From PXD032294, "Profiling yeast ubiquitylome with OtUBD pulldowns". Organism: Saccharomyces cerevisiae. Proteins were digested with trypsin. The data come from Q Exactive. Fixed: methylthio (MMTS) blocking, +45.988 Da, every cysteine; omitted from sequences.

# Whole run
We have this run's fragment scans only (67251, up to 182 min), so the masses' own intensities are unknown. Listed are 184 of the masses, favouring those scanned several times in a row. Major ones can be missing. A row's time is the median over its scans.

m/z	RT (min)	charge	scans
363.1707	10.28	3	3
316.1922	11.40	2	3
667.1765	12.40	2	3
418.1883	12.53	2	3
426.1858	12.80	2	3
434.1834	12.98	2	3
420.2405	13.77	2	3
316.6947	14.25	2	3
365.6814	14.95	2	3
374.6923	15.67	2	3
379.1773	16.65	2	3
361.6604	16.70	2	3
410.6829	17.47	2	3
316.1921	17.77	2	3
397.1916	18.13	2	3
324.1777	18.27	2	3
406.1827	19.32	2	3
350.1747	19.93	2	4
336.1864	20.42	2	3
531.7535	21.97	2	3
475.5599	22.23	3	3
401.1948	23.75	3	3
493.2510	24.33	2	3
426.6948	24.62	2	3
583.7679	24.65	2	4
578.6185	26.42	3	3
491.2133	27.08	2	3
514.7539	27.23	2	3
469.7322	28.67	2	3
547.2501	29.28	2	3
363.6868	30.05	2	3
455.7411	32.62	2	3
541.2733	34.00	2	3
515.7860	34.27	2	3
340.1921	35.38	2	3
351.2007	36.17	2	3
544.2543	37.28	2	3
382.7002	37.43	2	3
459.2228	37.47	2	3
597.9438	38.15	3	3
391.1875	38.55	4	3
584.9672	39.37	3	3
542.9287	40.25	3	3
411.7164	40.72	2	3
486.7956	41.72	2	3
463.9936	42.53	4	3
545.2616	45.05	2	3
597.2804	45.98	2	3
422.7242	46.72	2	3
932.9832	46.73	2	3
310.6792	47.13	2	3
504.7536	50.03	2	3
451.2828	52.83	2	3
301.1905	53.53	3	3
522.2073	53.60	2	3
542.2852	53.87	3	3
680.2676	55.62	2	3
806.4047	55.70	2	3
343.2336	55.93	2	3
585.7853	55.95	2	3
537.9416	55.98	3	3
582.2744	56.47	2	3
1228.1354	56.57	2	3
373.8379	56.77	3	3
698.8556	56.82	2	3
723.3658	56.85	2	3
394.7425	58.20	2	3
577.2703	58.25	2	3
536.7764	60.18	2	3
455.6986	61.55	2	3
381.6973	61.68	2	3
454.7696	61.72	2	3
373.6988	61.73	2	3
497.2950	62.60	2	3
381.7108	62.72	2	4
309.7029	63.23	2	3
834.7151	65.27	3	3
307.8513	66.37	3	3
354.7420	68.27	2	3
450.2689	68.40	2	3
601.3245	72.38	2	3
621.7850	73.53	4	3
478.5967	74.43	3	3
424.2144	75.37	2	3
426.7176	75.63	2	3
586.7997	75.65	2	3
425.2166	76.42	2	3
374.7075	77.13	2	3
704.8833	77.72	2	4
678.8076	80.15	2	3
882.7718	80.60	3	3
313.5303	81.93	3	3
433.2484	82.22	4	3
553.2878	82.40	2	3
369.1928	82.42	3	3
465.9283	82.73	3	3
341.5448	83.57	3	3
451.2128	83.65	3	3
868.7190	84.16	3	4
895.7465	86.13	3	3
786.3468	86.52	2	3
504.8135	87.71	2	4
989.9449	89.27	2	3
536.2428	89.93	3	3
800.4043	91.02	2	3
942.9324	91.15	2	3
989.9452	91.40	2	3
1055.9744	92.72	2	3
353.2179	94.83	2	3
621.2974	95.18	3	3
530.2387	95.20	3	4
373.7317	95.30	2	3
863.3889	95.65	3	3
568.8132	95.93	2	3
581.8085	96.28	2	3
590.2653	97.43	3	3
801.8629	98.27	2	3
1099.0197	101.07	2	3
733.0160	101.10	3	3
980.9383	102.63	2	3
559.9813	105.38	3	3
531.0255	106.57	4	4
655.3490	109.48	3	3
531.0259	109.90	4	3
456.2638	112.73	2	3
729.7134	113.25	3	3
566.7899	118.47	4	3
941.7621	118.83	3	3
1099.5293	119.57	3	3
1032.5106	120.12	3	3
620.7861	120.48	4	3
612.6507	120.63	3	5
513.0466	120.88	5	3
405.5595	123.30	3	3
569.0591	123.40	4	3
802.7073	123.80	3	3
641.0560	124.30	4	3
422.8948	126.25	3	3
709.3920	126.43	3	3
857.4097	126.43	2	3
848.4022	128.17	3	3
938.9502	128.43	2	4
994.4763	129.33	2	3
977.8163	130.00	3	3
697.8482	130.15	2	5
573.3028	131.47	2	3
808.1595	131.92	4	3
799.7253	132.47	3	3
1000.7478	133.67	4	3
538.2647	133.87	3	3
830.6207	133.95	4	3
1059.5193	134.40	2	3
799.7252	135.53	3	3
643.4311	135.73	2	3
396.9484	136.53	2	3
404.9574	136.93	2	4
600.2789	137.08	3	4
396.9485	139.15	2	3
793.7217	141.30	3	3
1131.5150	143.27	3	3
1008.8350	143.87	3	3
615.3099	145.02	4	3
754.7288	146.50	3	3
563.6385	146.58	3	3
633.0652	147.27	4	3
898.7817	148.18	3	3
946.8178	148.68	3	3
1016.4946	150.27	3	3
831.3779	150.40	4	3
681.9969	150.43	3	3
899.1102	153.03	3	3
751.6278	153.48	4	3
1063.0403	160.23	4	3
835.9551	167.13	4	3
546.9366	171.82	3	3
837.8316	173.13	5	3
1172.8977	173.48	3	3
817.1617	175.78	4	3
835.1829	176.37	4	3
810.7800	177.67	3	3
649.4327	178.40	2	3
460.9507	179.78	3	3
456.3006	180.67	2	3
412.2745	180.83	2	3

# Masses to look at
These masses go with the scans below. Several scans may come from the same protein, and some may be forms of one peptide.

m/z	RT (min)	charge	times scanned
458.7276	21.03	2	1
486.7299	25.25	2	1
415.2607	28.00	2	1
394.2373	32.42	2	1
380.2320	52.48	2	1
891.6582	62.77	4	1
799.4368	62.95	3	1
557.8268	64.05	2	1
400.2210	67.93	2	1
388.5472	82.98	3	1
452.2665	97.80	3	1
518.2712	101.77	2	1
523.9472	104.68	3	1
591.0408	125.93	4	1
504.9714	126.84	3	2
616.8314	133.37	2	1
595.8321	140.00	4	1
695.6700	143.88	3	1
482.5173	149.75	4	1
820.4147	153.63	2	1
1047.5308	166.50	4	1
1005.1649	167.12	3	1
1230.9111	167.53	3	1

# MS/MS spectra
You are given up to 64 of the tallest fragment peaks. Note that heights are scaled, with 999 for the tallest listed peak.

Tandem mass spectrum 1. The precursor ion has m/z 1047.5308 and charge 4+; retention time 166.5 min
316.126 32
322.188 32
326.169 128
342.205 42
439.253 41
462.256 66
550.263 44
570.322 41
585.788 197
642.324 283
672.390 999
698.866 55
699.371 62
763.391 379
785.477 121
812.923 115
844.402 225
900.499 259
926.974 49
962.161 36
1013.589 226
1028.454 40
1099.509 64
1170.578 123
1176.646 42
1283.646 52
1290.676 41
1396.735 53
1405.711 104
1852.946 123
Annotated peaks: 462.26 -> y4, 672.39 -> y6, 785.48 -> y7, 900.50 -> y8, 1013.59 -> y9, 1176.65 -> y10, 1290.68 -> y11, 1405.71 -> y12, 844.40 -> b9, 1099.51 -> b12, 550.26 -> b12^2+, 1170.58 -> b13, 585.79 -> b13^2+, 1283.65 -> b14, 642.32 -> b14^2+, 1396.74 -> b15, 698.87 -> b15^2+, 763.39 -> b16^2+, 812.92 -> b17^2+, 1852.95 -> b19, 926.97 -> b19^2+, 316.13 -> NNS internal, 326.17 -> LDP internal, 439.25 -> LDIP internal, 699.37 -> b15^2+ M+1
Match: IGHGGIHGDPSAALLEVLDPEQNNSFLDNYLDIPIDLSK
Match confidence: good, 90%
Source protein: Lon protease homolog, mitochondrial (PIM1, P36775)

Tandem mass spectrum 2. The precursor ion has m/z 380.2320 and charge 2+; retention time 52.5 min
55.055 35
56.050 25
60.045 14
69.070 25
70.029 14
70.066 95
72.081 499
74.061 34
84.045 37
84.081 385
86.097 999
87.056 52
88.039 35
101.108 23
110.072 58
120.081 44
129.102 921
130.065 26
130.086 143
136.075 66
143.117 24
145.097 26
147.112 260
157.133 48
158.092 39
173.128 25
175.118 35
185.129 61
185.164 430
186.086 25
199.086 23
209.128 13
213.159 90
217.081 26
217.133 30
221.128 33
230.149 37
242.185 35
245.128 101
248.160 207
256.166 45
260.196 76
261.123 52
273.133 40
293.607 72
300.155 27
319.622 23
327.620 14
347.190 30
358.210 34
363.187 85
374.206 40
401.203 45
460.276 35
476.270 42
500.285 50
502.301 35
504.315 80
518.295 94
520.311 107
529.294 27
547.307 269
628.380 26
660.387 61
Annotated peaks: 147.11 -> y1, 248.16 -> y2, 363.19 -> y3, 476.27 -> y4, 547.31 -> y5, 660.39 -> y6, 213.16 -> b2, 129.10 -> y1-18, 130.09 -> y1-17, 230.15 -> y2-18, 529.29 -> y5-18, 185.16 -> a2, 157.13 -> IA-28 internal, 185.13 -> IA internal, 217.08 -> DT internal, 300.16 -> ALD internal, 401.20 -> ALDT internal, 72.08 -> imm V, 74.06 -> imm T, 84.08 -> imm K-17, 86.10 -> imm L/I, 88.04 -> imm D, 101.11 -> imm K
Match: VIALDTK
Match confidence: good, 90%
Source protein: Dolichyl-phosphate-mannose--protein mannosyltransferase 1 (PMT1, P33775)

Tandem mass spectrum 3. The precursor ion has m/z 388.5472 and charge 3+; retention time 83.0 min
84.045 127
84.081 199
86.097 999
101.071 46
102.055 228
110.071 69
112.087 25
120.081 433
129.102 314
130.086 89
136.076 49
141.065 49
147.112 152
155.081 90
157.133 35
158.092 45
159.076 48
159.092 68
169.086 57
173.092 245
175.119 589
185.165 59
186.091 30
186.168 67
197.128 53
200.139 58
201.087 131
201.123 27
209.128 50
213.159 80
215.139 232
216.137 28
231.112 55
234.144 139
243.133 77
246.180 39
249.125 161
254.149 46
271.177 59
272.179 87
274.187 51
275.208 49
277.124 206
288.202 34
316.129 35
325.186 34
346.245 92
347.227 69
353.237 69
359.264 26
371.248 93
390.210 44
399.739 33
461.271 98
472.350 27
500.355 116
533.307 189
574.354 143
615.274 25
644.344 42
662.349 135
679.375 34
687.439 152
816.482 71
Annotated peaks: 147.11 -> y1, 275.21 -> y2, 346.25 -> y3, 461.27 -> y4, 574.35 -> y5, 687.44 -> y6, 816.48 -> y7, 201.09 -> b2, 129.10 -> y1-18, 130.09 -> y1-17, 399.74 -> y7-18^2+, 173.09 -> a2, 84.05 -> imm E-18, 84.08 -> imm K-17, 86.10 -> imm L/I, 102.06 -> imm E, 120.08 -> imm F
Match: AEFEILDAKK
Match confidence: firm, 99%
Source protein: Lon protease homolog, mitochondrial (PIM1, P36775)

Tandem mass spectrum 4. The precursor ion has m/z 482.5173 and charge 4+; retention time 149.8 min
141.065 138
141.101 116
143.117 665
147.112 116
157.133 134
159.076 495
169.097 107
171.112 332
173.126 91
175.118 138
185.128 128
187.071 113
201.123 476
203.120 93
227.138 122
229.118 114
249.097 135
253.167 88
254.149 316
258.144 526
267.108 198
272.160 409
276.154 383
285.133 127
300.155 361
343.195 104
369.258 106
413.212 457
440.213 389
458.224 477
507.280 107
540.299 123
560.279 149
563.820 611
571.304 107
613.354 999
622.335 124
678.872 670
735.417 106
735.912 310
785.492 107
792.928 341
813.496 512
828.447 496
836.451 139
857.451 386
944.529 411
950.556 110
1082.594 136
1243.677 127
Annotated peaks: 147.11 -> y1, 276.15 -> y2, 413.21 -> y3, 560.28 -> y4, 857.45 -> y7, 507.28 -> y8^2+, 563.82 -> y9^2+, 613.35 -> y10^2+, 678.87 -> y11^2+, 735.42 -> y12^2+, 792.93 -> y13^2+, 828.45 -> y14^2+, 159.08 -> b2, 272.16 -> b3, 343.20 -> b4, 458.22 -> b5, 571.30 -> b6, 258.14 -> y2-18, 141.07 -> b2-18, 254.15 -> b3-18, 440.21 -> b5-18, 143.12 -> GL-28 internal, 157.13 -> LA-28 internal, 171.11 -> GL internal, 173.13 -> SI-28 internal, 185.13 -> LA internal, 187.07 -> AD internal, 201.12 -> SI internal, 229.12 -> DL internal, 249.10 -> HE-18 internal, 267.11 -> HE internal, 285.13 -> FH internal, 300.16 -> LAD internal, 369.26 -> VLR internal
Match: TGLADLMVLRPSIFHEK
Match confidence: firm, 99%
Source protein: Glucose-signaling factor 2 (GSF2, Q04697)

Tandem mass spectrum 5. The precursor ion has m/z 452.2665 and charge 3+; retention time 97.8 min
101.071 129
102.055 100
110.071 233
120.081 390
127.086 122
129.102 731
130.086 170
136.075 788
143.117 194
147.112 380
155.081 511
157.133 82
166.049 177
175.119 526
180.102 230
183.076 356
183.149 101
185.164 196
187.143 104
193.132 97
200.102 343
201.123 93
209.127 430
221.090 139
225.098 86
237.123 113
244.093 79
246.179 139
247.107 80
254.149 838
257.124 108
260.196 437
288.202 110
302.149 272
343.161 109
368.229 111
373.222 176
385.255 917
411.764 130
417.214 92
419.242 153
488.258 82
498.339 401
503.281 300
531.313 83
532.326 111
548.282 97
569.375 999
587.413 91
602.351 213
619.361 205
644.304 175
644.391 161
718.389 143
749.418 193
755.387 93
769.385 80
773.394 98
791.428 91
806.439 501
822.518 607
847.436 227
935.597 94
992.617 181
Annotated peaks: 175.12 -> y1, 288.20 -> y2, 385.26 -> y3, 193.13 -> y3^2+, 498.34 -> y4, 368.23 -> y3-17, 101.07 -> imm Q, 136.08 -> imm Y
Match: KYPSPGVQIPIR
Match confidence: good, 85%
Source protein: Genetic interactor of prohibitin 5, mitochondrial (GEP5, A7A0Z5)

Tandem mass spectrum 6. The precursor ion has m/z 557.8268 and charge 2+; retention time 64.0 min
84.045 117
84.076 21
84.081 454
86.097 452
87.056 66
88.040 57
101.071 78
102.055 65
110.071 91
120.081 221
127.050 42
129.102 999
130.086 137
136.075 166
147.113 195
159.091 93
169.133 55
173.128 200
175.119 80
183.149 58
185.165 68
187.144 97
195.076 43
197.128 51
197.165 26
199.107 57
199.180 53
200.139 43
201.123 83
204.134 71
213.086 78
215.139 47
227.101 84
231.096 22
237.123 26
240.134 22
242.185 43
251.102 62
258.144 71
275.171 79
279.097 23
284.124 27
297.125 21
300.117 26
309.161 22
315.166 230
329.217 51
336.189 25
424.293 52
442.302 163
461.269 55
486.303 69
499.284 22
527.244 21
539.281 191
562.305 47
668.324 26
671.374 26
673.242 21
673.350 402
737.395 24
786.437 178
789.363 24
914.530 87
Annotated peaks: 147.11 -> y1, 275.17 -> y2, 461.27 -> y4, 673.35 -> y6, 786.44 -> y7, 914.53 -> y8, 201.12 -> b2, 329.22 -> b3, 442.30 -> b4, 129.10 -> y1-18, 130.09 -> y1-17, 258.14 -> y2-17, 424.29 -> b4-18, 173.13 -> a2, 300.12 -> PDS internal, 315.17 -> SVQ internal, 527.24 -> PDSVQ internal, 84.05 -> imm Q-17, 84.08 -> imm K-17, 86.10 -> imm L/I, 88.04 -> imm D, 101.07 -> imm Q
Match: SLKLPDSVQK
Match confidence: firm, 99%
Source protein: Lon protease homolog, mitochondrial (PIM1, P36775)

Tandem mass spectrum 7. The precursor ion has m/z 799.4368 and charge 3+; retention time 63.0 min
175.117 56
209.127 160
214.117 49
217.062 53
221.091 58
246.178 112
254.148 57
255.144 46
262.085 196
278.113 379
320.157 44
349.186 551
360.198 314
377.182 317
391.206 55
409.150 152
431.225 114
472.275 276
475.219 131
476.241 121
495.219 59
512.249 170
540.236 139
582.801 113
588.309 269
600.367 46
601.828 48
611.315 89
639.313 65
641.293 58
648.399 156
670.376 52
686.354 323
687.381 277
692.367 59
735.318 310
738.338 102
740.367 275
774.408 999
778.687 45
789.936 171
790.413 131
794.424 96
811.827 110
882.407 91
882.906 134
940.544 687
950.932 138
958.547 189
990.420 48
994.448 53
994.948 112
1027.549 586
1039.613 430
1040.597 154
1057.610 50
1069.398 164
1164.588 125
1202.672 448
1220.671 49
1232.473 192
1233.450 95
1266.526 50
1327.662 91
Annotated peaks: 246.18 -> y2, 472.28 -> y4, 600.37 -> y5, 1027.55 -> b18^2+, 254.15 -> b3-18
Match: TGLADLM[Oxidation]VLRPSIFHEKEPVK
Match confidence: tentative, 60%
Source protein: Glucose-signaling factor 2 (GSF2, Q04697), if the peptide is right

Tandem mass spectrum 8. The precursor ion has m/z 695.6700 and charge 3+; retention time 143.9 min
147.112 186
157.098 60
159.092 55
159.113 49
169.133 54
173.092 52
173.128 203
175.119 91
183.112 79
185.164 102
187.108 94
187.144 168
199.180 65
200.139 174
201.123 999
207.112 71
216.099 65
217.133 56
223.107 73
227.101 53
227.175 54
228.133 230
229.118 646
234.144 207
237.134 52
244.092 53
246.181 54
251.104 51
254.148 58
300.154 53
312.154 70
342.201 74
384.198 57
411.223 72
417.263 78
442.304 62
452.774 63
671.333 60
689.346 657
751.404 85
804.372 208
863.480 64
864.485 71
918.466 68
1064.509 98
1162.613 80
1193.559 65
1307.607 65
Annotated peaks: 147.11 -> y1, 234.14 -> y2, 689.35 -> y6, 804.37 -> y7, 1193.56 -> y10, 1307.61 -> y11, 229.12 -> b2, 342.20 -> b3, 671.33 -> y6-18, 411.22 -> b4-18, 201.12 -> a2, 159.11 -> SV-28 internal, 187.11 -> SV internal, 199.18 -> LL-28 internal, 223.11 -> SY-28 internal, 227.18 -> LL internal, 244.09 -> NE internal, 251.10 -> SY internal
Match: DLLSVSYNEFIDPKDDSK
Match confidence: firm, 99%
Source protein: Probable oxidoreductase AIM17 (AIM17, P23180)

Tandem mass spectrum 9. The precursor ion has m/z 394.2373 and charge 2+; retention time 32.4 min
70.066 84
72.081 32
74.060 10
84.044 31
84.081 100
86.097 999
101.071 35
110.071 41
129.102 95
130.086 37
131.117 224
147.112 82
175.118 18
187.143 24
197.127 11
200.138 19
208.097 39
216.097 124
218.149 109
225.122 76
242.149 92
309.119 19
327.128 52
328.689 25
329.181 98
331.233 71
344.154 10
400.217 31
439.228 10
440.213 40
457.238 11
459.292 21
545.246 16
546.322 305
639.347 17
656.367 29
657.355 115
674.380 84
Annotated peaks: 147.11 -> y1, 218.15 -> y2, 331.23 -> y3, 459.29 -> y4, 546.32 -> y5, 674.38 -> y6, 242.15 -> b2, 329.18 -> b3, 457.24 -> b4, 129.10 -> y1-18, 130.09 -> y1-17, 200.14 -> y2-18, 656.37 -> y6-18, 657.36 -> y6-17, 328.69 -> y6-18^2+, 225.12 -> b2-17, 439.23 -> b4-18, 440.21 -> b4-17, 216.10 -> QS internal, 344.15 -> QSQ internal, 400.22 -> SQLA internal, 84.04 -> imm Q-17, 84.08 -> imm K-17, 86.10 -> imm L/I, 101.07 -> imm Q
Match: LQSQLAK
Match confidence: firm, 99%
Source protein: Nascent polypeptide-associated complex subunit beta-1 (EGD1, Q02642)

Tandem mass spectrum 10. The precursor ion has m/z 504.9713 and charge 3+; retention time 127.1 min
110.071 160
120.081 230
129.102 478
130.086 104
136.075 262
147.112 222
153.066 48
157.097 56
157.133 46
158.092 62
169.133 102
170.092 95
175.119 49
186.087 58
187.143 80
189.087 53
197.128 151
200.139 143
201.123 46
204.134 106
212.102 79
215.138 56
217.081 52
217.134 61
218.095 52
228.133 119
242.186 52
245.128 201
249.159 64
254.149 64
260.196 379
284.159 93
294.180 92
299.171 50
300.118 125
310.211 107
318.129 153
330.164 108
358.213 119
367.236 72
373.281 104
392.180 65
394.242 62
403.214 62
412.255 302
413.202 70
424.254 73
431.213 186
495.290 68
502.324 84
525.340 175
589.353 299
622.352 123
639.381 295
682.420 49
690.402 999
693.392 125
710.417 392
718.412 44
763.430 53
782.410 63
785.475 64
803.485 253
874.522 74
Annotated peaks: 147.11 -> y1, 260.20 -> y2, 373.28 -> y3, 187.14 -> y3^2+, 502.32 -> y4, 589.35 -> y5, 690.40 -> y6, 803.49 -> y7, 874.52 -> y8, 157.10 -> b3^2+, 412.26 -> b4, 525.34 -> b5, 639.38 -> b6, 710.42 -> b7, 129.10 -> y1-18, 130.09 -> y1-17, 242.19 -> y2-18, 785.48 -> y7-18, 394.24 -> b4-18, 622.35 -> b6-17, 693.39 -> b7-17, 682.42 -> a7, 158.09 -> NA-28 internal, 169.13 -> PV-28 internal, 186.09 -> NA internal, 189.09 -> TS internal, 197.13 -> PV internal, 200.14 -> IN-28 internal, 215.14 -> LT internal, 217.08 -> SE internal, 228.13 -> IN internal, 284.16 -> SPV internal, 299.17 -> INA internal, 300.12 -> TSE-18 internal, 310.21 -> PVI internal, 318.13 -> TSE internal, 330.16 -> SEI internal, 424.25 -> PVIN internal, 431.21 -> LTSE internal, 495.29 -> PVINA internal
Match: KSPVINALTSEILK
Match confidence: firm, 99%
Source protein: Lon protease homolog, mitochondrial (PIM1, P36775)

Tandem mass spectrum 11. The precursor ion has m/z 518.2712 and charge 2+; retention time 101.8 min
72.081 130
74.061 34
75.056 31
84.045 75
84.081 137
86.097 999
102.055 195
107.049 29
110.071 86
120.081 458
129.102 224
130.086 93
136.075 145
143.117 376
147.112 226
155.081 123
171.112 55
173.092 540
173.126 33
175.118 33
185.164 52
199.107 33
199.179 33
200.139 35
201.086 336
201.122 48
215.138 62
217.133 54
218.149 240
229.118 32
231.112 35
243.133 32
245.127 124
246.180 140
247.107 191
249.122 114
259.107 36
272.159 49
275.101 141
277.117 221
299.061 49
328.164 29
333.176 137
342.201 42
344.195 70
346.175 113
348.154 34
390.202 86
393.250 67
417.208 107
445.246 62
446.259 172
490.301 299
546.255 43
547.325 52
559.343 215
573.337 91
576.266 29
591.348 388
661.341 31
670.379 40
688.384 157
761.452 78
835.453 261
Relative to scan 3, this peptide measures about 128.09 Da lighter. The peaks in common include scan 3's b2 and y1. Shifted by that mass: scan 3's y3 to 218.15 (y2 here), y4 to 333.18 (y3 here), y5 to 446.26 (y4 here), y6 to 559.34 (y5 here), y7 to 688.38 (y6 here).
Annotated peaks: 147.11 -> y1, 218.15 -> y2, 333.18 -> y3, 446.26 -> y4, 559.34 -> y5, 688.38 -> y6, 835.45 -> y7, 201.09 -> b2, 348.15 -> b3, 129.10 -> y1-18, 130.09 -> y1-17, 200.14 -> y2-18, 201.12 -> y2-17, 670.38 -> y6-18, 173.09 -> a2, 215.14 -> EI-28 internal, 229.12 -> LD internal, 243.13 -> EI internal, 249.12 -> EF-28 internal, 259.11 -> EF-18 internal, 277.12 -> EF internal, 342.20 -> ILD internal, 390.20 -> FEI internal, 84.05 -> imm E-18, 84.08 -> imm K-17, 86.10 -> imm L/I, 102.06 -> imm E, 120.08 -> imm F
Match: AEFEILDAK
Match confidence: firm, 99%
Source protein: Lon protease homolog, mitochondrial (PIM1, P36775)

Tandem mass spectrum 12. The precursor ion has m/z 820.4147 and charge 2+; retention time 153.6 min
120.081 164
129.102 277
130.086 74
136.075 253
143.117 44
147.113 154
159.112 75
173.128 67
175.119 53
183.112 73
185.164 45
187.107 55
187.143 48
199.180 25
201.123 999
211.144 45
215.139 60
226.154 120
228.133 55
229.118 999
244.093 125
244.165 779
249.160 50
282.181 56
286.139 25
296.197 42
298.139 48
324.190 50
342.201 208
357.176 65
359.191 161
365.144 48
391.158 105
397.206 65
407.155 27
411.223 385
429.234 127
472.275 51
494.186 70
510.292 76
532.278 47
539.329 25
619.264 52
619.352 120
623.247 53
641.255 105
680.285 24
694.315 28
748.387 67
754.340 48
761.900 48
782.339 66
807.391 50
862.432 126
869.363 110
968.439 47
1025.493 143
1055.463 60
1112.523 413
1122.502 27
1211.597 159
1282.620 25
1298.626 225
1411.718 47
Relative to scan 8, this peptide measures about 445.17 Da lighter. The peaks in common include that scan's b2, b3 and y1. Shifted by that mass: scan 8's y6 to 244.17 (y2 here), y7 to 359.19 (y3 here), y10 to 748.39 (y6 here), y11 to 862.43 (y7 here).
Annotated peaks: 147.11 -> y1, 244.17 -> y2, 359.19 -> y3, 472.28 -> y4, 619.35 -> y5, 748.39 -> y6, 862.43 -> y7, 1025.49 -> y8, 1112.52 -> y9, 1211.60 -> y10, 1298.63 -> y11, 1411.72 -> y12, 229.12 -> b2, 342.20 -> b3, 429.23 -> b4, 129.10 -> y1-18, 130.09 -> y1-17, 226.15 -> y2-18, 324.19 -> b3-18, 411.22 -> b4-18, 510.29 -> b5-18, 201.12 -> a2, 159.11 -> SV-28 internal, 187.11 -> SV internal, 244.09 -> NE internal, 365.14 -> SYN internal, 391.16 -> NEF internal, 407.16 -> YNE internal, 494.19 -> SYNE internal, 120.08 -> imm F, 136.08 -> imm Y
Match: DLLSVSYNEFIDPK
Match confidence: firm, 99%
Source protein: Probable oxidoreductase AIM17 (AIM17, P23180)

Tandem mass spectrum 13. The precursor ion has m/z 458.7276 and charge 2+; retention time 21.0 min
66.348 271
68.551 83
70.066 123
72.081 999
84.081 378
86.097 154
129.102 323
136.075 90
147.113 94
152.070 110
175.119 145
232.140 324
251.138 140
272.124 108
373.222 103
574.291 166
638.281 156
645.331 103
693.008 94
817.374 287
Annotated peaks: 175.12 -> y1, 373.22 -> y3, 574.29 -> y5, 645.33 -> y6, 817.37 -> y8, 272.12 -> b3, 129.10 -> a2, 70.07 -> imm P, 72.08 -> imm V
Match: VGDANSPTR
Match confidence: firm, 99%
Source protein: Large ribosomal subunit protein uL4m (YML6, P51998)

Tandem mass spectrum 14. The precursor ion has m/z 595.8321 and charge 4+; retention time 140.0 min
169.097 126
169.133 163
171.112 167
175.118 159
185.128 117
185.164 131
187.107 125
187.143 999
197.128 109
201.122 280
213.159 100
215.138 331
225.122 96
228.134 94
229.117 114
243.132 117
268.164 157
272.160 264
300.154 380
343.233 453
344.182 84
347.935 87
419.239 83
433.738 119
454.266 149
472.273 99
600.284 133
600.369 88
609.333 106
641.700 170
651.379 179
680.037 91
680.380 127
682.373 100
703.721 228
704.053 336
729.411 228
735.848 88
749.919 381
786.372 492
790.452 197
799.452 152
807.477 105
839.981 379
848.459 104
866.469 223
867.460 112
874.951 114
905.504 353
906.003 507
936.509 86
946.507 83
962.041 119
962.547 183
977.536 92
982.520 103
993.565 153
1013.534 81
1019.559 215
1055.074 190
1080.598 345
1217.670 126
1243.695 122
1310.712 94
Compared with scan 4, the neutral mass is about 453.26 Da heavier. Shared peaks include scan 4's b3. Moved by the same mass: that scan's y1 to 600.37 (y5 here), y2 to 729.41 (y6 here), y3 to 866.47 (y7 here), y4 to 1013.53 (y8 here), y7 to 1310.71 (y11 here).
Annotated peaks: 343.23 -> y3, 472.27 -> y4, 600.37 -> y5, 729.41 -> y6, 866.47 -> y7, 433.74 -> y7^2+, 1013.53 -> y8, 1310.71 -> y11, 790.45 -> y13^2+, 839.98 -> y14^2+, 905.50 -> y15^2+, 962.04 -> y16^2+, 641.70 -> y16^3+, 1055.07 -> y18^2+, 703.72 -> y18^3+, 272.16 -> b3, 680.04 -> b18^3+, 454.27 -> y4-18, 848.46 -> y7-18, 946.51 -> b17-17^2+, 300.15 -> LAD internal, 704.05 -> y18^3+ M+1, 906.00 -> y15^2+ M+1, 962.55 -> y16^2+ M+1
Match: TGLADLMVLRPSIFHEKEPVK
Match confidence: firm, 99%
Source protein: Glucose-signaling factor 2 (GSF2, Q04697)

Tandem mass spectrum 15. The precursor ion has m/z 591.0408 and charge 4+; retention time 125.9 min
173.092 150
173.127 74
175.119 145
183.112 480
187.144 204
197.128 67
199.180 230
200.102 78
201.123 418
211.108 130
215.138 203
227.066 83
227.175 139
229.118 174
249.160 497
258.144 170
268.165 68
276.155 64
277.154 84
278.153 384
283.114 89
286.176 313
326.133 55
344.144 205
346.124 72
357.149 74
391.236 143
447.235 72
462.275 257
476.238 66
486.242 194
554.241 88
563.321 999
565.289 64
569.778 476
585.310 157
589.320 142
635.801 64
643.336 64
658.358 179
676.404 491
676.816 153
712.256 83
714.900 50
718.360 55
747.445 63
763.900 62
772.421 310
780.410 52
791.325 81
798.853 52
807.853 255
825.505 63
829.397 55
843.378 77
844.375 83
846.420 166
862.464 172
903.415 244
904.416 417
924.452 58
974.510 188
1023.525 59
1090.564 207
Annotated peaks: 278.15 -> y2, 391.24 -> y3, 462.28 -> y4, 563.32 -> y5, 676.40 -> y6, 747.45 -> y7, 862.46 -> y8, 924.45 -> b9, 1023.53 -> b10, 569.78 -> b11^2+, 807.85 -> b15^2+, 843.38 -> b16^2+, 676.82 -> b13-18^2+, 798.85 -> b15-18^2+, 268.17 -> AIT-18 internal, 286.18 -> AIT internal, 346.12 -> TED internal
Match: KSAGLENSHVDMTEDAITALMK
Match confidence: good, 90%
Source protein: Lon protease homolog, mitochondrial (PIM1, P36775)

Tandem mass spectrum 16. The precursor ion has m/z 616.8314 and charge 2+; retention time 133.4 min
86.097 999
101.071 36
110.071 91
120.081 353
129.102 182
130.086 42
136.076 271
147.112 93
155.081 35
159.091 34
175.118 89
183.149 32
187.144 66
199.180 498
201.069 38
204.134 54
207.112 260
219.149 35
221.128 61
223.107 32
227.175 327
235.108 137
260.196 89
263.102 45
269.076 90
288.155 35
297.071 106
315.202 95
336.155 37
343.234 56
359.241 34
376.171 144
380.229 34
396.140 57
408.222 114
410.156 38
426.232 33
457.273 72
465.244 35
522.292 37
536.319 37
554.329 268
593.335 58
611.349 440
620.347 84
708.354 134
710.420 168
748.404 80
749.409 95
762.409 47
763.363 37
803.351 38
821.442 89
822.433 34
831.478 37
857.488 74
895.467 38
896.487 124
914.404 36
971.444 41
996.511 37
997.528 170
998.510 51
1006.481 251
Annotated peaks: 147.11 -> y1, 204.13 -> y2, 457.27 -> y5, 554.33 -> y6, 611.35 -> y7, 710.42 -> y8, 857.49 -> y9, 1006.48 -> y10, 227.18 -> b2, 376.17 -> b3, 129.10 -> y1-18, 130.09 -> y1-17, 199.18 -> a2, 155.08 -> GP internal, 269.08 -> CF-28 internal, 297.07 -> CF internal, 396.14 -> CFV internal, 408.22 -> PPGVG internal, 410.16 -> ICF internal, 86.10 -> imm L/I, 120.08 -> imm F
Match: IICFVGPPGVGK
Match confidence: firm, 99%
Source protein: Lon protease homolog, mitochondrial (PIM1, P36775)

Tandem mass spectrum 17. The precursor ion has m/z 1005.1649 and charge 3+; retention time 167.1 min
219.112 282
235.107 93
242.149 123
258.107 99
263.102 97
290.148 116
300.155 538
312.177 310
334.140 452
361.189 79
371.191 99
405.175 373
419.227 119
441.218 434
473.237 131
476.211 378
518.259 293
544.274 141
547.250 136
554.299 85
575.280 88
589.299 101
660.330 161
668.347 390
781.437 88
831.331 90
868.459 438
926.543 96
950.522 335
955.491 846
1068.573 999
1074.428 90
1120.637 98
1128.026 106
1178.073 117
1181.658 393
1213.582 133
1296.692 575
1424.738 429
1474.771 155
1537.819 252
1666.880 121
Annotated peaks: 312.18 -> y2, 441.22 -> y3, 554.30 -> y4, 668.35 -> y5, 781.44 -> y6, 868.46 -> y7, 955.49 -> y8, 1068.57 -> y9, 1181.66 -> y10, 1296.69 -> y11, 1424.74 -> y12, 1537.82 -> y13, 1666.88 -> y14, 1128.03 -> y20^2+, 300.16 -> b3, 518.26 -> b5, 589.30 -> b6, 660.33 -> b7, 219.11 -> FA internal, 235.11 -> DF-28 internal, 242.15 -> LQ internal, 258.11 -> AGE internal, 263.10 -> DF internal, 290.15 -> FAA internal, 334.14 -> ADF internal, 361.19 -> FAAA internal, 371.19 -> ELQ internal, 405.18 -> ADFA internal
Match: LADFAAAVSAGEEDELQDILSSLNIEHR
Match confidence: firm, 99%
Source protein: Lon protease homolog, mitochondrial (PIM1, P36775)

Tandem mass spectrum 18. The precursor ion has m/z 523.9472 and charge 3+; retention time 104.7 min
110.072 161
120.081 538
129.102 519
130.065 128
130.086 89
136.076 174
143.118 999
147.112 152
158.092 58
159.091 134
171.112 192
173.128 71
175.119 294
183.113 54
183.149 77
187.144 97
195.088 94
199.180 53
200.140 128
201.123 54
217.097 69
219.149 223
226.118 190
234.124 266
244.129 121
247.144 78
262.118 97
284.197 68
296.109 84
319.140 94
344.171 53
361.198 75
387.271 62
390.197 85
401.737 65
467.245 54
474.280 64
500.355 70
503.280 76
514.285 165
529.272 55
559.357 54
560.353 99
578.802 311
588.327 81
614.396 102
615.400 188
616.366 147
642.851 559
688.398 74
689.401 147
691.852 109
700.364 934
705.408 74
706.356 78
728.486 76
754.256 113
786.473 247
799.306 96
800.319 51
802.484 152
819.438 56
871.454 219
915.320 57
Annotated peaks: 175.12 -> y1, 361.20 -> y2, 474.28 -> y3, 588.33 -> y4, 871.45 -> y6, 514.29 -> y7^2+, 578.80 -> y8^2+, 642.85 -> y9^2+, 700.36 -> y10^2+, 467.25 -> y10^3+, 171.11 -> b2, 158.09 -> y1-17, 344.17 -> y2-17, 691.85 -> y10-17^2+, 143.12 -> a2, 244.13 -> DK internal, 529.27 -> DKER internal, 159.09 -> imm W
Match: GLDKERPWNIWR
Match confidence: firm, 99%
Source protein: Sedoheptulose 1,7-bisphosphatase (SHB17, P36136)

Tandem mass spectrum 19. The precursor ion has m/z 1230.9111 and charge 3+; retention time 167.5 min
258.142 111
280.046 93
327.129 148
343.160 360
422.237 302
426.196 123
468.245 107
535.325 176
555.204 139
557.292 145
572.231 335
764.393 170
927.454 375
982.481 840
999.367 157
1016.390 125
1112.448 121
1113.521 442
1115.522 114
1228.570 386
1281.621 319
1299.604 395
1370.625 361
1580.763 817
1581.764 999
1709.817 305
Annotated peaks: 422.24 -> y3, 535.33 -> y4, 764.39 -> y6, 927.45 -> y7, 1113.52 -> y8, 1228.57 -> y9, 1299.60 -> y10, 1370.63 -> y11, 1580.76 -> y13, 1709.82 -> y14, 1281.62 -> y22^2+, 343.16 -> b3, 572.23 -> b5, 1016.39 -> b8, 258.14 -> y2-17, 555.20 -> b5-17, 999.37 -> b8-17, 1112.45 -> b9-17, 327.13 -> PDN internal, 426.20 -> PDNV internal, 468.25 -> PLAAD internal, 1581.76 -> y13 M+1
Match: DNLNDWEELPDNVKEGLEPLAADWYNDIFQK
Match confidence: good, 90%
Source protein: Lon protease homolog, mitochondrial (PIM1, P36775)

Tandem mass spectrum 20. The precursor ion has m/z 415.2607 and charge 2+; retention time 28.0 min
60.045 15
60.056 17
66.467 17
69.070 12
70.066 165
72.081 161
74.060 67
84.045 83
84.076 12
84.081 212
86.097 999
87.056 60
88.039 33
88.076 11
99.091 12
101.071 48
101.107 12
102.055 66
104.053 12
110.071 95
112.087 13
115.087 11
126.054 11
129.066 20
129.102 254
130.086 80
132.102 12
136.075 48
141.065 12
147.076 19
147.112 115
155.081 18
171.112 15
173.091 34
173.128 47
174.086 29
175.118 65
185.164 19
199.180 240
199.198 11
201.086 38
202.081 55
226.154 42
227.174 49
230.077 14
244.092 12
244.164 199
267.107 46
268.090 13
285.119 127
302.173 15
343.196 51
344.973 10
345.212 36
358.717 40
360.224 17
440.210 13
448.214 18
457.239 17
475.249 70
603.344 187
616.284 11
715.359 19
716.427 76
Annotated peaks: 147.11 -> y1, 360.22 -> y3, 475.25 -> y4, 603.34 -> y5, 302.17 -> y5^2+, 716.43 -> y6, 358.72 -> y6^2+, 227.17 -> b2, 129.10 -> y1-18, 130.09 -> y1-17, 343.20 -> y3-17, 457.24 -> y4-18, 199.18 -> a2, 202.08 -> DN-28 internal, 230.08 -> DN internal, 72.08 -> imm V, 84.08 -> imm K-17, 86.10 -> imm L/I, 87.06 -> imm N, 88.04 -> imm D, 101.11 -> imm K
Match: ILKDNVK
Match confidence: good, 90%
Alternatives: IIKDNVK [speculative, 5%]
The sequence fits with Ile and with Leu.
Source protein: Probable oxidoreductase AIM17 (AIM17, P23180) (or a close relative)

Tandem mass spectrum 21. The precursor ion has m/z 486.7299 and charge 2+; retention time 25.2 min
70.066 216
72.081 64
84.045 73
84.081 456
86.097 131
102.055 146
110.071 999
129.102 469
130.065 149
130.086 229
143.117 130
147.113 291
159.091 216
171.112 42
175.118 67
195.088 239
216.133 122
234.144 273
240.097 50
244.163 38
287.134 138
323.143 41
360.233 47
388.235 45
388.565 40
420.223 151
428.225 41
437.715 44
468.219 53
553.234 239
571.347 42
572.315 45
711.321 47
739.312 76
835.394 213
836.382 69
Annotated peaks: 147.11 -> y1, 234.14 -> y2, 420.22 -> y3, 835.39 -> y7, 195.09 -> b2, 323.14 -> b3, 553.23 -> b5, 739.31 -> b6, 129.10 -> y1-18, 130.09 -> y1-17, 216.13 -> y2-18, 711.32 -> a6, 287.13 -> GQT internal, 84.05 -> imm E-18, 84.08 -> imm K-17, 102.06 -> imm E, 110.07 -> imm H, 159.09 -> imm W
Match: HGQTEWSK
Match confidence: firm, 99%
Source protein: Sedoheptulose 1,7-bisphosphatase (SHB17, P36136)

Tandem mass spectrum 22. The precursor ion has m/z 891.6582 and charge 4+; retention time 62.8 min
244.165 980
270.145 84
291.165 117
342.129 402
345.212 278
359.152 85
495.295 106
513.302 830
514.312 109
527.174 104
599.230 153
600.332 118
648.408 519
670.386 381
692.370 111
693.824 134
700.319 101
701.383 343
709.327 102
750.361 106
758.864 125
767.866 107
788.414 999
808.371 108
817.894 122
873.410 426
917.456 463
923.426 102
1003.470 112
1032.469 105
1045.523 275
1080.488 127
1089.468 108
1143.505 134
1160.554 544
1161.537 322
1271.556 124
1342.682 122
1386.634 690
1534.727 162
Annotated peaks: 244.17 -> y2, 345.21 -> y3, 513.30 -> y5, 600.33 -> y6, 701.38 -> y7, 788.41 -> y8, 917.46 -> y9, 1045.52 -> y10, 1160.55 -> y11, 1386.63 -> y13, 693.82 -> y13^2+, 1003.47 -> b9, 1534.73 -> b14, 767.87 -> b14^2+, 495.30 -> y5-18, 1143.51 -> y11-17, 709.33 -> b13-18^2+, 758.86 -> b14-18^2+, 873.41 -> b16-17^2+, 1080.49 -> b20-17^2+, 270.15 -> PAT internal, 342.13 -> PED internal, 599.23 -> PEDQE internal
Match: SKEQAKDTDTETTVVEDANNPEDQESTSPATPK with an M+1 precursor
Match confidence: tentative, 40%
Alternatives: SKEQAKDTDTETTVVEDAN[Deamidated]NPEDQESTSPATPK [speculative, 30%]; SKEQAKDTDTETTVVEDANN[Deamidated]PEDQESTSPATPK [speculative, 5%]
Source protein: Lon protease homolog, mitochondrial (PIM1, P36775), if the peptide is right

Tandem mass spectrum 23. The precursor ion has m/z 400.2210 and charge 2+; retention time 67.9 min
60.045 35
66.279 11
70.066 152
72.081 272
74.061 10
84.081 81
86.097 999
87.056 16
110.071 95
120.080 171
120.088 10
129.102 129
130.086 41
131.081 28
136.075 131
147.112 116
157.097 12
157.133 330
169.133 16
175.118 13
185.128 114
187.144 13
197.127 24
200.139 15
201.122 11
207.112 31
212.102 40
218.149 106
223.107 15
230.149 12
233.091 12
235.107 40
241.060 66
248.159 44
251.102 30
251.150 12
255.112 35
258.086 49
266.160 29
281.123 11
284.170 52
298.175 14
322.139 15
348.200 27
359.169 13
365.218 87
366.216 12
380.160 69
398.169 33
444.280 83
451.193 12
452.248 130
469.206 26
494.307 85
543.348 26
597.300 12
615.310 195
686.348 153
Annotated peaks: 147.11 -> y1, 218.15 -> y2, 365.22 -> y3, 452.25 -> y4, 615.31 -> y5, 686.35 -> y6, 185.13 -> b2, 129.10 -> y1-18, 130.09 -> y1-17, 200.14 -> y2-18, 201.12 -> y2-17, 597.30 -> y5-18, 157.13 -> a2, 207.11 -> AY-28 internal, 223.11 -> YS-28 internal, 233.09 -> YS-18 internal, 235.11 -> AY internal, 251.10 -> YS internal, 322.14 -> AYS internal, 380.16 -> YSF-18 internal, 398.17 -> YSF internal, 469.21 -> AYSF internal, 60.05 -> imm S, 84.08 -> imm K-17, 86.10 -> imm L/I, 120.08 -> imm F, 136.08 -> imm Y
Match: LAYSFAK
Match confidence: firm, 99%
Source protein: Lon protease homolog, mitochondrial (PIM1, P36775)

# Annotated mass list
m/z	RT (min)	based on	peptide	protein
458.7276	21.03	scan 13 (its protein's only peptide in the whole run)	VGDANSPTR	YML6 (rests on one peptide)
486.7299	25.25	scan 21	HGQTEWSK	SHB17
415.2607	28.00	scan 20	ILKDNVK	AIM17 (or a close relative)
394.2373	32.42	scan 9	LQSQLAK	EGD1
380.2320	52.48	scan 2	VIALDTK	PMT1
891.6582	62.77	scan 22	SKEQAKDTDTETTVVEDANNPEDQESTSPATPK with an M+1 precursor (only a guess)	PIM1, if the peptide is right
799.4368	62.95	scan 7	TGLADLM[Oxidation]VLRPSIFHEKEPVK (uncertain)	GSF2, if the peptide is right
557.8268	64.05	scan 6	SLKLPDSVQK	PIM1
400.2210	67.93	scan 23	LAYSFAK	PIM1
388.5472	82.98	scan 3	AEFEILDAKK	PIM1
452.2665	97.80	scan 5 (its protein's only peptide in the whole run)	KYPSPGVQIPIR	GEP5 (rests on one peptide)
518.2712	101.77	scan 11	AEFEILDAK	PIM1
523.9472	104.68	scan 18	GLDKERPWNIWR	SHB17
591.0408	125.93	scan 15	KSAGLENSHVDMTEDAITALMK	PIM1
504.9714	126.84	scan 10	KSPVINALTSEILK	PIM1
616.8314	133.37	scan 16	IICFVGPPGVGK	PIM1
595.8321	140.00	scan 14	TGLADLMVLRPSIFHEKEPVK	GSF2
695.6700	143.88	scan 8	DLLSVSYNEFIDPKDDSK	AIM17
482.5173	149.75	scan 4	TGLADLMVLRPSIFHEK	GSF2
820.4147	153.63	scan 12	DLLSVSYNEFIDPK	AIM17
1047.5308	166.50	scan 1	IGHGGIHGDPSAALLEVLDPEQNNSFLDNYLDIPIDLSK	PIM1
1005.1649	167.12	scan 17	LADFAAAVSAGEEDELQDILSSLNIEHR	PIM1
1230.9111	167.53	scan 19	DNLNDWEELPDNVKEGLEPLAADWYNDIFQK	PIM1

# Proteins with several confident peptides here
- Scans 1, 3, 6, 10, 11, 15, 16, 17, 19 and 23: 10 peptides of Lon protease homolog, mitochondrial (PIM1, P36775). These scans cover residues 391-404, 441-468, 536-545, 627-638, 704-742, 790-811, 976-982, 1075-1105 and 1121-1130 of its 1133 residues. Scan 22 may belong here too.
- Scans 4 and 14: 2 peptides of Glucose-signaling factor 2 (GSF2, Q04697). These scans cover residues 37-57 of its 403 residues. Scan 7 may belong here too.
- Scans 8, 12 and 20: 3 peptides of Probable oxidoreductase AIM17 (AIM17, P23180). These scans cover residues 151-175 of its 465 residues. 1 of the peptides could also come from a close relative.
- Scans 18 and 21: 2 peptides of Sedoheptulose 1,7-bisphosphatase (SHB17, P36136). These scans cover residues 13-20 and 121-132 of its 271 residues.